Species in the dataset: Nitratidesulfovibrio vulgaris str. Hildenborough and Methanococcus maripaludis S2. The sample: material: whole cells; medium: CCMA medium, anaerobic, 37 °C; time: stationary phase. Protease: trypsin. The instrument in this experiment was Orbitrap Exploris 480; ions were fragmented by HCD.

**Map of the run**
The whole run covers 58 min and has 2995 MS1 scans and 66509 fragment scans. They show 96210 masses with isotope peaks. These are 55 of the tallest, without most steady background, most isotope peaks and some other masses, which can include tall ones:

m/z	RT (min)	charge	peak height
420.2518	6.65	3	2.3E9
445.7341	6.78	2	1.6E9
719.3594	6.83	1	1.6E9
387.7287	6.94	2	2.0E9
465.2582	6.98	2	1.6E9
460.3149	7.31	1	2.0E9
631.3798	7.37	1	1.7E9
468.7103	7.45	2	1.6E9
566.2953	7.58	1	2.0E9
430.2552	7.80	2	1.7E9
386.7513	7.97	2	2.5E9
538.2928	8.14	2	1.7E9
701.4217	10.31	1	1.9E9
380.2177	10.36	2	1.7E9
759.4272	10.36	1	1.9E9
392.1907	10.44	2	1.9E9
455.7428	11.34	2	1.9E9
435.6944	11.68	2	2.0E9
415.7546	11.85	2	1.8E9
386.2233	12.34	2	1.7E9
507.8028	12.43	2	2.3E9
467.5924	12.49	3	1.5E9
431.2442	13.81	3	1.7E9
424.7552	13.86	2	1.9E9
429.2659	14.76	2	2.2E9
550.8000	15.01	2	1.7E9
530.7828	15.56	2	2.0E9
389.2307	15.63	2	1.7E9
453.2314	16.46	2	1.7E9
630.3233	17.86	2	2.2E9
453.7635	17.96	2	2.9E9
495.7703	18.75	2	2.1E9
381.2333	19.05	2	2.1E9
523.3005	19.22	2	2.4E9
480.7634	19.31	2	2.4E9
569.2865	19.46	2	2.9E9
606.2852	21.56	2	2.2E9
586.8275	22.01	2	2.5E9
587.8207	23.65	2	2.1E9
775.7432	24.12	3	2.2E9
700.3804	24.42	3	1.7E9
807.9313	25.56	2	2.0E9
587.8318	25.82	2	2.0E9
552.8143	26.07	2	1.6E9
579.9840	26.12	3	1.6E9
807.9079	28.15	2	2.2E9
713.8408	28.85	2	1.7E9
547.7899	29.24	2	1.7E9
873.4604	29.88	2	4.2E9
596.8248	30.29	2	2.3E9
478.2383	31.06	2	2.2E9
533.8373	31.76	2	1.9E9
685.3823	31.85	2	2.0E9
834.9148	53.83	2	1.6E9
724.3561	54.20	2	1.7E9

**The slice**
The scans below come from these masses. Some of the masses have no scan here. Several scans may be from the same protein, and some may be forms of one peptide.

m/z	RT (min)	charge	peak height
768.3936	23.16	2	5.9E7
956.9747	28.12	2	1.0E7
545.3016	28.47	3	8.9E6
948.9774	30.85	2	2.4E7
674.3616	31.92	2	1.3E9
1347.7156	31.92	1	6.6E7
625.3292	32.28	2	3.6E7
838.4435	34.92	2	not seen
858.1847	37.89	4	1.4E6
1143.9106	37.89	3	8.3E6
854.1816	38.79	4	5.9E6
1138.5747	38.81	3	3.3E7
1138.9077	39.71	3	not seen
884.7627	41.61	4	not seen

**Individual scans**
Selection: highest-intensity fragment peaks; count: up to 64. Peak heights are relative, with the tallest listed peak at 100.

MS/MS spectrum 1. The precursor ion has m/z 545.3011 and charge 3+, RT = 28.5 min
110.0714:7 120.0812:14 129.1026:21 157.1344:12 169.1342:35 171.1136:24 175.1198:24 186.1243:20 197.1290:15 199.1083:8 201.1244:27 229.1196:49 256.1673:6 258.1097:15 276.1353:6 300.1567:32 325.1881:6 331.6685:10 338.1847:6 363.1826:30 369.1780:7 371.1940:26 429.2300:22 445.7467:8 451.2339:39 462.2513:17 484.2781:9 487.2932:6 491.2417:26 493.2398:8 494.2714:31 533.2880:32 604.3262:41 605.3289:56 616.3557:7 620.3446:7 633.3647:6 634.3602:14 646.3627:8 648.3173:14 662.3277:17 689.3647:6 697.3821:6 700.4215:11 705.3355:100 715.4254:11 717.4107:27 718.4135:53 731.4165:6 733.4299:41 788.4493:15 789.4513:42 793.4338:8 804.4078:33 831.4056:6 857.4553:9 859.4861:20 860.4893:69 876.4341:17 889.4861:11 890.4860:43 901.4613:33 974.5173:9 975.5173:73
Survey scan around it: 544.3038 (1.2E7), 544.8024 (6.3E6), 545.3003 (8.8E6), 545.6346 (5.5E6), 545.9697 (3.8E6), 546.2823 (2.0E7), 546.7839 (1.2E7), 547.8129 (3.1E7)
Assignment: TGKIFSVPVGDAVMGR
Assignment confidence: 99%
Protein: ATP synthase subunit alpha (atpA, Q72E02, Nitratidesulfovibrio vulgaris)
Peak annotations: 120.0812 is imm(F), 175.1198 is y1, 363.1826 is y3, 369.1780 is internal PVGD, 451.2339 is y9^2, 462.2513 is y4, 533.2880 is y5, 634.3602 is b6, 648.3173 is y6, 705.3355 is y7, 733.4299 is b7, 804.4078 is y8, 901.4613 is y9
Probably mixed in: IDAALLQGMR (2+), giving 229.1196 is b2, 300.1567 is b3, 371.1940 is b4, 484.2781 is b5, 491.2417 is y4, 604.3262 is y5, 717.4107 is y6, 788.4493 is y7, 859.4861 is y8, 974.5173 is y9

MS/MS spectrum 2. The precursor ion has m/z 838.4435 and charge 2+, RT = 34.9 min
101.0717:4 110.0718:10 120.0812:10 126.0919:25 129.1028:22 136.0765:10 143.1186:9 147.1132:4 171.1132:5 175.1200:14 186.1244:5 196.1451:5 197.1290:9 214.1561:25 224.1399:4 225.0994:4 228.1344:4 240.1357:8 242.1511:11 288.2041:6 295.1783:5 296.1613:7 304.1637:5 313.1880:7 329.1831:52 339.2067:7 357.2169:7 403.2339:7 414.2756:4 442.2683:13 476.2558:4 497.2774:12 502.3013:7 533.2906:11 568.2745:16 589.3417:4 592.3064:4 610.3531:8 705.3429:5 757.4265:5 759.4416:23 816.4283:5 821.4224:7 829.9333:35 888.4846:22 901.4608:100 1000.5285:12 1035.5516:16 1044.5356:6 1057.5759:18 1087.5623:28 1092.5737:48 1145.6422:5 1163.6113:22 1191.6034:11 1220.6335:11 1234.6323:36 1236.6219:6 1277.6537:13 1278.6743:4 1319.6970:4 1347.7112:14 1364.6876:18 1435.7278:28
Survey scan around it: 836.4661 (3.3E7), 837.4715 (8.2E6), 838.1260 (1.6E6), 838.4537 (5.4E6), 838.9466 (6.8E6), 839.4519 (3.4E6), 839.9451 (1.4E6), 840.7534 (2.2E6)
Compared with scan 1, the neutral mass is about 41.99 Da heavier. Recurring here: scan 1's y1, y5, y7 and y9.
Assignment: TGK(ac)IFSVPVGDAVMGR
Assignment confidence: 80%
Other candidates: (ac)-TGKIFSVPVGDAVMGR (confidence 5%)
Protein: ATP synthase subunit alpha (atpA, Q72E02, Nitratidesulfovibrio vulgaris)
Peak annotations (best match): 120.0812 is imm(F), 126.0919 is imm(K(ac)-17), 143.1186 is imm(K(ac)), 175.1200 is y1, 329.1831 is b3, 414.2756 is a4, 442.2683 is b4, 533.2906 is y5, 589.3417 is b5, 705.3429 is y7, 757.4265 is b7-18, 829.9333 is prec-17^2, 901.4608 is y9, 1000.5285 is y10, 1087.5623 is y11, 1234.6323 is y12, 1347.7112 is y13
Probably mixed in: QIASNAGFEGSIVVER (2+), giving 242.1511 is b2, 304.1637 is y2, 313.1880 is b3, 403.2339 is y3, 502.3013 is y4, 759.4416 is y7, 888.4846 is y8, 1035.5516 is y9, 1092.5737 is y10, 1163.6113 is y11, 1277.6537 is y12, 1364.6876 is y13, 1435.7278 is y14

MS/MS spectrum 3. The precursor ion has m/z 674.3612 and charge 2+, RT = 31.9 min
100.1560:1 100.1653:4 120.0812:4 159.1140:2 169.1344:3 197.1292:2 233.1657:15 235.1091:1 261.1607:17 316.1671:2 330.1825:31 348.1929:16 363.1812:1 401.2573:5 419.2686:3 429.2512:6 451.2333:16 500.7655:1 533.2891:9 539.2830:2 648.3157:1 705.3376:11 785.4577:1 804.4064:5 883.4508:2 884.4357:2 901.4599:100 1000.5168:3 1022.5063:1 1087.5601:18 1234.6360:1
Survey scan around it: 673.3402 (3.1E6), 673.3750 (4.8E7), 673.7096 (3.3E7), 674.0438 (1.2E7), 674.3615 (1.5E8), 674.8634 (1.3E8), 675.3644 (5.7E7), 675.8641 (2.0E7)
Compared with scan 1, the neutral mass is about 286.17 Da lighter. Recurring here: that scan's y3, y5, y6, y7, y8, y9 and y9^2. Moved by the same mass: scan 1's b6 to 348.1929 (b3 here).
Assignment: IFSVPVGDAVMGR
Assignment confidence: 99%
Protein: ATP synthase subunit alpha (atpA, Q72E02, Nitratidesulfovibrio vulgaris)
Peak annotations: 120.0812 is imm(F), 169.1344 is internal VP-28, 197.1292 is internal VP, 233.1657 is a2, 235.1091 is internal FS, 261.1607 is b2, 330.1825 is b3-18, 348.1929 is b3, 363.1812 is y3, 429.2512 is b4-18, 451.2333 is y9^2, 500.7655 is y10^2, 533.2891 is y5, 539.2830 is internal PVGDAV, 648.3157 is y6, 705.3376 is y7, 804.4064 is y8, 883.4508 is y9-18, 884.4357 is y9-17, 901.4599 is y9, 1087.5601 is y11, 1234.6360 is y12

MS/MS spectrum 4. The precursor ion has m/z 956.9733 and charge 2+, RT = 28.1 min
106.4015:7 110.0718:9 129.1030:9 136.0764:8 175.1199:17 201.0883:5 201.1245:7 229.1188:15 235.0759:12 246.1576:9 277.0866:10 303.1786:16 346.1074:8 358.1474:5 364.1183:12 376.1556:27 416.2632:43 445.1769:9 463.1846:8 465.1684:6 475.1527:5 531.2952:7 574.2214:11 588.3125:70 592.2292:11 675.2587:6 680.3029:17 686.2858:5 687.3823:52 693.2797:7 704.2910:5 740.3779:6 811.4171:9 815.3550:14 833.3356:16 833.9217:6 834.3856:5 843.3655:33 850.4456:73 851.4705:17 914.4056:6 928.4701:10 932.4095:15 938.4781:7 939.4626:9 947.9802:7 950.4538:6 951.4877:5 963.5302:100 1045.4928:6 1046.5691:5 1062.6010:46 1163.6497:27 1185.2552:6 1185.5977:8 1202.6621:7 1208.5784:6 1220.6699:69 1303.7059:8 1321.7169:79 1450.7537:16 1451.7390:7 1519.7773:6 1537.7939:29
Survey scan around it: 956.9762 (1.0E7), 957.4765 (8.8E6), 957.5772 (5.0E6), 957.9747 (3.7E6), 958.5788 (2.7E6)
Assignment: VEM(ox)SETGTVLYVGDGIAR
Assignment confidence: 99%
Protein: ATP synthase subunit alpha (atpA, Q72E02, Nitratidesulfovibrio vulgaris)
Peak annotations: 136.0764 is imm(Y), 175.1199 is y1, 201.1245 is a2, 229.1188 is b2, 235.0759 is internal M(ox)S, 246.1576 is y2, 277.0866 is internal EM(ox), 346.1074 is internal EM(ox)S-18, 358.1474 is b3-18, 364.1183 is internal EM(ox)S, 376.1556 is b3, 416.2632 is y4, 445.1769 is b4-18, 463.1846 is b4, 465.1684 is internal M(ox)SET, 531.2952 is y5, 574.2214 is b5-18, 588.3125 is y6, 592.2292 is b5, 687.3823 is y7, 693.2797 is b6, 833.3356 is b8-18, 850.4456 is y8, 932.4095 is b9-18, 963.5302 is y9, 1045.4928 is b10-18, 1062.6010 is y10, 1163.6497 is y11, 1202.6621 is y12-18, 1220.6699 is y12, 1303.7059 is y13-18, 1321.7169 is y13, 1450.7537 is y14, 1519.7773 is y15-18, 1537.7939 is y15

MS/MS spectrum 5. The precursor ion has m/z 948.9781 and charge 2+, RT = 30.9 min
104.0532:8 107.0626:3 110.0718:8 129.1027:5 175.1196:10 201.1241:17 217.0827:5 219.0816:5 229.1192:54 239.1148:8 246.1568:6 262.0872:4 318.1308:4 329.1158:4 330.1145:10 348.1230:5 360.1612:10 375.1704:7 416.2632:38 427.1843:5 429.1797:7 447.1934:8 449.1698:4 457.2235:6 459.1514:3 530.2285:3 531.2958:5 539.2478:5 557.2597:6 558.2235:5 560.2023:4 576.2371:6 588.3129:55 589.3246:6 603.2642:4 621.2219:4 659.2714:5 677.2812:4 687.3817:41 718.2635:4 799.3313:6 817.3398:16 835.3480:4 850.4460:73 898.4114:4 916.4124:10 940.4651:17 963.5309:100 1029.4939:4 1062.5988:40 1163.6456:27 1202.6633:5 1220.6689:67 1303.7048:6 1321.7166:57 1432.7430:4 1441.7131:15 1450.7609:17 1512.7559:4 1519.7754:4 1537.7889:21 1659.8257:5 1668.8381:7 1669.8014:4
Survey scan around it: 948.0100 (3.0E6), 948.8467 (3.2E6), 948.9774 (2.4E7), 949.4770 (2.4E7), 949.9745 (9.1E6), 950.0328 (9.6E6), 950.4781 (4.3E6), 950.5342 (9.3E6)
Relative to scan 4, the neutral mass is about 15.99 Da lighter. Recurring here: that scan's y8, y9, y10, y11, y12, y13, y14 and y15. Shifted by that mass: scan 4's b3 to 360.1612, b4 to 447.1934, b5 to 576.2371, b6 to 677.2812.
Assignment: VEMSETGTVLYVGDGIAR
Assignment confidence: 99%
Protein: ATP synthase subunit alpha (atpA, Q72E02, Nitratidesulfovibrio vulgaris)
Peak annotations: 104.0532 is imm(M), 175.1196 is y1, 201.1241 is a2, 217.0827 is internal SE, 219.0816 is internal MS, 229.1192 is b2, 246.1568 is y2, 318.1308 is internal SET, 330.1145 is internal EMS-18, 348.1230 is internal EMS, 360.1612 is b3, 416.2632 is y4, 429.1797 is b4-18, 447.1934 is b4, 449.1698 is internal MSET, 531.2958 is y5, 558.2235 is b5-18, 576.2371 is b5, 588.3129 is y6, 659.2714 is b6-18, 677.2812 is b6, 687.3817 is y7, 817.3398 is b8-18, 835.3480 is b8, 850.4460 is y8, 916.4124 is b9-18, 940.4651 is prec-17^2, 963.5309 is y9, 1029.4939 is b10-18, 1062.5988 is y10, 1163.6456 is y11, 1202.6633 is y12-18, 1220.6689 is y12, 1303.7048 is y13-18, 1321.7166 is y13, 1432.7430 is y14-18, 1450.7609 is y14, 1519.7754 is y15-18, 1537.7889 is y15, 1668.8381 is y16

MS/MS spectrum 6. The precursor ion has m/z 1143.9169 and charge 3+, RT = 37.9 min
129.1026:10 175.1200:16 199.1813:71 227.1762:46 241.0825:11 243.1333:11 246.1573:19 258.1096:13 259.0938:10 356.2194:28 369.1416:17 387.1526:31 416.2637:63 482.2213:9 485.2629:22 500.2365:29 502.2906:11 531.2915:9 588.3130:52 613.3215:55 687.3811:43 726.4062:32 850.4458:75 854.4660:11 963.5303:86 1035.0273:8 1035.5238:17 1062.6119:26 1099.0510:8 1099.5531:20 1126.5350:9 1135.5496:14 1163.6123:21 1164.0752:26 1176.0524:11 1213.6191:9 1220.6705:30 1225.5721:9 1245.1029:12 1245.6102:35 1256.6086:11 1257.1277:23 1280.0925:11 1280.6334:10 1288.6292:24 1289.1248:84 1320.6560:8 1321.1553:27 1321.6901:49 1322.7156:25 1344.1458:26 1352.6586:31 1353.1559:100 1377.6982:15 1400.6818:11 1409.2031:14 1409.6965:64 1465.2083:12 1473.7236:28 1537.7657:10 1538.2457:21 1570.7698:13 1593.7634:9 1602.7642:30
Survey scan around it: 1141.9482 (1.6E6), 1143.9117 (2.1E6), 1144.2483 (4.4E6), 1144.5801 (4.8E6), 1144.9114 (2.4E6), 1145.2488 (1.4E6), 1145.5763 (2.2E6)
Against scan 4, this peptide measures about 1516.80 Da heavier. Recurring here: that scan's y2, y4, y5, y6, y7, y8, y9 and y12.
Assignment: IIEEQIQSYEQRVEM(ox)SETGTVLYVGDGIAR
Assignment confidence: 90%
Protein: ATP synthase subunit alpha (atpA, Q72E02, Nitratidesulfovibrio vulgaris)
Peak annotations: 175.1200 is y1, 199.1813 is a2, 227.1762 is b2, 241.0825 is internal EE-18, 243.1333 is internal IE, 246.1573 is y2, 258.1096 is internal EQ, 259.0938 is internal EE, 356.2194 is b3, 369.1416 is internal EEQ-18, 387.1526 is internal EEQ, 416.2637 is y4, 485.2629 is b4, 500.2365 is internal IEEQ, 531.2915 is y5, 588.3130 is y6, 613.3215 is b5, 687.3811 is y7, 726.4062 is b6, 850.4458 is y8, 854.4660 is b7, 963.5303 is y9, 1035.0273 is y19^2, 1035.5238 is y19^2+i, 1099.0510 is y20^2, 1099.5531 is y20^2+i, 1176.0524 is b20-17^2, 1220.6705 is y12, 1225.5721 is b21-17^2, 1245.1029 is y22^2, 1245.6102 is y22^2+i, 1288.6292 is y23^2, 1320.6560 is y24-64^2, 1344.1458 is y24-17^2, 1352.6586 is y24^2, 1400.6818 is y25-17^2, 1409.2031 is y25^2, 1593.7634 is y28-17^2

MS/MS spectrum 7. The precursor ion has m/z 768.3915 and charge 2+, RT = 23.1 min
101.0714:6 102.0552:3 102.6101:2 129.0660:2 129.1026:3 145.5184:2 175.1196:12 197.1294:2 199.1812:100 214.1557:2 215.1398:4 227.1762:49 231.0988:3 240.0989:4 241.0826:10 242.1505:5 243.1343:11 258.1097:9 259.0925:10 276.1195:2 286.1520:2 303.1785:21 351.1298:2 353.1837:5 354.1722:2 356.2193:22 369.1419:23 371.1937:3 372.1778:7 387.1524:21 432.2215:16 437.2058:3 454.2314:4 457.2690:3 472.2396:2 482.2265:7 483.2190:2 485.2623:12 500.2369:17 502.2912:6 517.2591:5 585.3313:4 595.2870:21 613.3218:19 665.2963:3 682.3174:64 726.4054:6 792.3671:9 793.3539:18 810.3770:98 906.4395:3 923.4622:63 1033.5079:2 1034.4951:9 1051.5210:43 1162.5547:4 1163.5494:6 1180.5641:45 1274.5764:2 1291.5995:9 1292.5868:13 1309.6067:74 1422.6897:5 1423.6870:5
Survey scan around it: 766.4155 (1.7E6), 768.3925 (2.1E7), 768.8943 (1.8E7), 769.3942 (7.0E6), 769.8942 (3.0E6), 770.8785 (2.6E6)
Relative to scan 6, the neutral mass is about 1893.96 Da lighter. The peaks in common include scan 6's b2, b3, b4, b5, b6 and y1.
Assignment: IIEEQIQSYEQR
Assignment confidence: 99%
Protein: ATP synthase subunit alpha (atpA, Q72E02, Nitratidesulfovibrio vulgaris)
Peak annotations: 101.0714 is imm(Q), 102.0552 is imm(E), 175.1196 is y1, 199.1812 is a2, 214.1557 is internal QI-28, 215.1398 is internal IE-28, 227.1762 is b2, 231.0988 is internal EE-28, 240.0989 is internal EQ-18, 241.0826 is internal EE-18, 242.1505 is internal QI, 243.1343 is internal IE, 258.1097 is internal EQ, 259.0925 is internal EE, 286.1520 is y2-17, 303.1785 is y2, 353.1837 is internal EQI-18, 356.2193 is b3, 369.1419 is internal EEQ-18, 371.1937 is internal EQI, 372.1778 is internal IEE, 387.1524 is internal EEQ, 432.2215 is y3, 457.2690 is a4, 485.2623 is b4, 500.2369 is internal IEEQ, 517.2591 is y8-18^2, 595.2870 is y4, 613.3218 is b5, 665.2963 is y5-17, 682.3174 is y5, 726.4054 is b6, 792.3671 is y6-18, 793.3539 is y6-17, 810.3770 is y6, 906.4395 is y7-17, 923.4622 is y7, 1033.5079 is y8-18, 1034.4951 is y8-17, 1051.5210 is y8, 1162.5547 is y9-18, 1180.5641 is y9, 1291.5995 is y10-18, 1292.5868 is y10-17, 1309.6067 is y10, 1422.6897 is y11, 1423.6870 is y11+i

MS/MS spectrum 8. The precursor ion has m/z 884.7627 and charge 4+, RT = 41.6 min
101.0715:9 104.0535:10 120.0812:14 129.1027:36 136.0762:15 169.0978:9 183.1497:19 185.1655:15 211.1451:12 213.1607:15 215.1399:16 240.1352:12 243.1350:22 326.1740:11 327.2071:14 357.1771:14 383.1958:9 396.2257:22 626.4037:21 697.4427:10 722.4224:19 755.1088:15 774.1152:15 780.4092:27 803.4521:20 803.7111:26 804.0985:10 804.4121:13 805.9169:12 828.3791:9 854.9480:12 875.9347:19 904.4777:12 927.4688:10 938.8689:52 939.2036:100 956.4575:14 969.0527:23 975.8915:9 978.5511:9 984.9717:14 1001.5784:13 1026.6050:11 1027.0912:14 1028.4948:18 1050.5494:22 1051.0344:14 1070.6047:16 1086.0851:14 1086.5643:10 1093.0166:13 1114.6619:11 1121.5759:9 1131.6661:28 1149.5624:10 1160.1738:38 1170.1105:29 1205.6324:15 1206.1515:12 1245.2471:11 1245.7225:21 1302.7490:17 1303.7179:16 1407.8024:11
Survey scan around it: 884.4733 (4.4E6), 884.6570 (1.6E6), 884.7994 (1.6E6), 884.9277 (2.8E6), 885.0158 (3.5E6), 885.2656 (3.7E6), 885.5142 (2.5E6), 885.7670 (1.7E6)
Assignment: VLNPLGQPIDGLGPLDAK(ac)EFRPVELKAPGIIAR
Assignment confidence: 70%
Other candidates: VLNPLGQPIDGLGPLDAKEFRPVELK(ac)APGIIAR (confidence 20%)
Protein: ATP synthase subunit alpha (atpA, Q72E02, Nitratidesulfovibrio vulgaris)
Peak annotations (best match): 101.0715 is imm(Q), 120.0812 is imm(F), 185.1655 is a2, 213.1607 is b2, 326.1740 is internal PID, 327.2071 is b3, 357.1771 is internal DAK(ac), 383.1958 is internal PIDG, 396.2257 is internal PLGQ, 626.4037 is y6, 697.4427 is y7, 722.4224 is b7, 938.8689 is y26^3, 939.2036 is y26^3+i, 969.0527 is y17^2, 1026.6050 is y18^2, 1050.5494 is b20-17^2, 1070.6047 is y30^3, 1131.6661 is y20^2, 1160.1738 is y21^2, 1245.2471 is y23^2, 1302.7490 is y24^2, 1407.8024 is y26^2

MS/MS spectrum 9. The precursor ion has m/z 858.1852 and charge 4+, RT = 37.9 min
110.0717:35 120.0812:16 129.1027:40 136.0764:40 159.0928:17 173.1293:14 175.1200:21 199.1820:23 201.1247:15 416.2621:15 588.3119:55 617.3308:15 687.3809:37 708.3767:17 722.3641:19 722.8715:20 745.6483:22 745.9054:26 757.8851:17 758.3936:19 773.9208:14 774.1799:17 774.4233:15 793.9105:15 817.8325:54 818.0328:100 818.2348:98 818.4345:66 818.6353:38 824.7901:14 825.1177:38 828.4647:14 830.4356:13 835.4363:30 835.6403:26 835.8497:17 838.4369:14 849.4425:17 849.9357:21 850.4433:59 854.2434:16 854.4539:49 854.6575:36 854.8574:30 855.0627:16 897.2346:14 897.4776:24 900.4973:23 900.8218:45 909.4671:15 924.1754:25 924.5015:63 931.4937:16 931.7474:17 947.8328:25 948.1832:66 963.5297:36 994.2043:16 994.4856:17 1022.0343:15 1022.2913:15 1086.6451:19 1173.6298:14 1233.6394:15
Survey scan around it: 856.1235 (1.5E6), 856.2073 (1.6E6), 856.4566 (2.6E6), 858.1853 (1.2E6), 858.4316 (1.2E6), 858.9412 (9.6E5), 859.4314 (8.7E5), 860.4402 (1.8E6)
The same neutral mass as scan 6, in a different charge state and at about the same time. The peaks in common include scan 6's y1, y4, y6, y7, y8 and y9.
Assignment: IIEEQIQSYEQRVEM(ox)SETGTVLYVGDGIAR
Assignment confidence: 60%
Protein: ATP synthase subunit alpha (atpA, Q72E02, Nitratidesulfovibrio vulgaris), if the peptide is right
Peak annotations: 136.0764 is imm(Y), 175.1200 is y1, 199.1820 is a2, 416.2621 is y4, 588.3119 is y6, 687.3809 is y7, 850.4433 is y8, 963.5297 is y9

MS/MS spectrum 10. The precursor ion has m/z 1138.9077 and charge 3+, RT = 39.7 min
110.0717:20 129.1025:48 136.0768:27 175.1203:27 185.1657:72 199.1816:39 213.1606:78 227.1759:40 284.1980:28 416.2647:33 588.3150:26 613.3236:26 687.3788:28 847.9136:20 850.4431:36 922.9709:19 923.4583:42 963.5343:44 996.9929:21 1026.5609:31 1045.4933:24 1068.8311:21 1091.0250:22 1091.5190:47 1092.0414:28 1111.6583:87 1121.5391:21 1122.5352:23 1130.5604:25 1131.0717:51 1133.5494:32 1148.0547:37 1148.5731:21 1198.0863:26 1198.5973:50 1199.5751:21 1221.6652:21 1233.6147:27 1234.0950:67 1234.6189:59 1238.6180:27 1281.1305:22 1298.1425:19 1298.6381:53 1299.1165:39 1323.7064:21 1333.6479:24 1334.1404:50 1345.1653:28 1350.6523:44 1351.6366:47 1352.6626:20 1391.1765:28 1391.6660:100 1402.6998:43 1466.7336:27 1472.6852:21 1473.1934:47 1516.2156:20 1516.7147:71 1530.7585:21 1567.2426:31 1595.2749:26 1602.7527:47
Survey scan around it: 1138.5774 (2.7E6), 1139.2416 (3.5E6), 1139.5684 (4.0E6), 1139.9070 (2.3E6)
Assignment: IIEEQIQSYEQ(deam)RVEMSETGTVLYVGDGIAR
Assignment confidence: 25%
Protein: ATP synthase subunit alpha (atpA, Q72E02, Nitratidesulfovibrio vulgaris), if the peptide is right
Peak annotations: 136.0768 is imm(Y), 175.1203 is y1, 199.1816 is a2, 227.1759 is b2, 416.2647 is y4, 588.3150 is y6, 613.3236 is b5, 687.3788 is y7, 850.4431 is y8, 963.5343 is y9, 1233.6147 is b10, 1281.1305 is y23^2, 1345.1653 is y24^2

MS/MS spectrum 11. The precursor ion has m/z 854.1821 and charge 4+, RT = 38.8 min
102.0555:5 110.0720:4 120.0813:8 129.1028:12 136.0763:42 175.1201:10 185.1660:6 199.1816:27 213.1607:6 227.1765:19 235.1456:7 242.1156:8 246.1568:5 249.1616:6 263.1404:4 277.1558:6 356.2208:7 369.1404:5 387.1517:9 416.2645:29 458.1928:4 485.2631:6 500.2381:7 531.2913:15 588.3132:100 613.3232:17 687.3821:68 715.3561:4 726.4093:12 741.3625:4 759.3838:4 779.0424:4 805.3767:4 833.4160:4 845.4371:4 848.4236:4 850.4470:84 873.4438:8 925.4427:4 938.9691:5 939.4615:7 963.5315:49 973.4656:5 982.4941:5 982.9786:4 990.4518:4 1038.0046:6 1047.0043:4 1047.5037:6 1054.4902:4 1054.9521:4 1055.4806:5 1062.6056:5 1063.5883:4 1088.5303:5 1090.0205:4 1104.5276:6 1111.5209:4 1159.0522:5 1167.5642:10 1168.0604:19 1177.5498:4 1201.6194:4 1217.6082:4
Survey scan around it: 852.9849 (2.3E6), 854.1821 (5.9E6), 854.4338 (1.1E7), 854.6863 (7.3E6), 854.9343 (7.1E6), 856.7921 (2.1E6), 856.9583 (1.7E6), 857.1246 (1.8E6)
Against scan 6, the neutral mass is about 16.03 Da lighter. Shared peaks include scan 6's y1, y2, y4, y5, y6, y7, y8 and y9.
Assignment: IIEEQIQSYEQRVEMSETGTVLYVGDGIAR
Assignment confidence: 99%
Protein: ATP synthase subunit alpha (atpA, Q72E02, Nitratidesulfovibrio vulgaris)
Peak annotations: 102.0555 is imm(E), 136.0763 is imm(Y), 175.1201 is y1, 185.1660 is internal VL-28, 199.1816 is a2, 213.1607 is internal VL, 227.1765 is b2, 235.1456 is internal YV-28, 246.1568 is y2, 249.1616 is internal LY-28, 263.1404 is internal YV, 277.1558 is internal LY, 356.2208 is b3, 369.1404 is internal EEQ-18, 387.1517 is internal EEQ, 416.2645 is y4, 485.2631 is b4, 500.2381 is internal IEEQ, 531.2913 is y5, 588.3132 is y6, 613.3232 is b5, 687.3821 is y7, 726.4093 is b6, 759.3838 is b12^2, 833.4160 is y8-17, 850.4470 is y8, 873.4438 is b14^2, 938.9691 is b15^2, 963.5315 is y9, 1038.0046 is b17-18^2, 1047.0043 is b17^2, 1047.5037 is b17^2+i, 1062.6056 is y10, 1088.5303 is b18-18^2, 1167.5642 is b20-18^2, 1168.0604 is b20-18^2+i

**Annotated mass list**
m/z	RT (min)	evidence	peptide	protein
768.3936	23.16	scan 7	IIEEQIQSYEQR	atpA
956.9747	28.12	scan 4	VEM(ox)SETGTVLYVGDGIAR	atpA
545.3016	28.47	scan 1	TGKIFSVPVGDAVMGR	atpA
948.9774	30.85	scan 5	VEMSETGTVLYVGDGIAR	atpA
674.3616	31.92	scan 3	IFSVPVGDAVMGR	atpA
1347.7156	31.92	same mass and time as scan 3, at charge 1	IFSVPVGDAVMGR	atpA
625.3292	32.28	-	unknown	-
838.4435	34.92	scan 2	TGK(ac)IFSVPVGDAVMGR (site uncertain)	atpA
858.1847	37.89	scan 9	IIEEQIQSYEQRVEM(ox)SETGTVLYVGDGIAR (uncertain)	atpA, if the peptide is right
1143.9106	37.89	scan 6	IIEEQIQSYEQRVEM(ox)SETGTVLYVGDGIAR	atpA
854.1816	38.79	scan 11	IIEEQIQSYEQRVEMSETGTVLYVGDGIAR	atpA
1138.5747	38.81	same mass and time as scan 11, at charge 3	IIEEQIQSYEQRVEMSETGTVLYVGDGIAR	atpA
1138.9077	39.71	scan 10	IIEEQIQSYEQ(deam)RVEMSETGTVLYVGDGIAR (only a guess)	atpA, if the peptide is right
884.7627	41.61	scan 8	VLNPLGQPIDGLGPLDAK(ac)EFRPVELKAPGIIAR (site uncertain)	atpA

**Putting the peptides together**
- Scans 1, 2, 3, 4, 5, 6, 7, 8 and 11: 6 peptides of ATP synthase subunit alpha (atpA, Q72E02, Nitratidesulfovibrio vulgaris). These scans cover residues 11-40 and 91-139 of its 502 residues. Scans 9 and 10 may belong here too.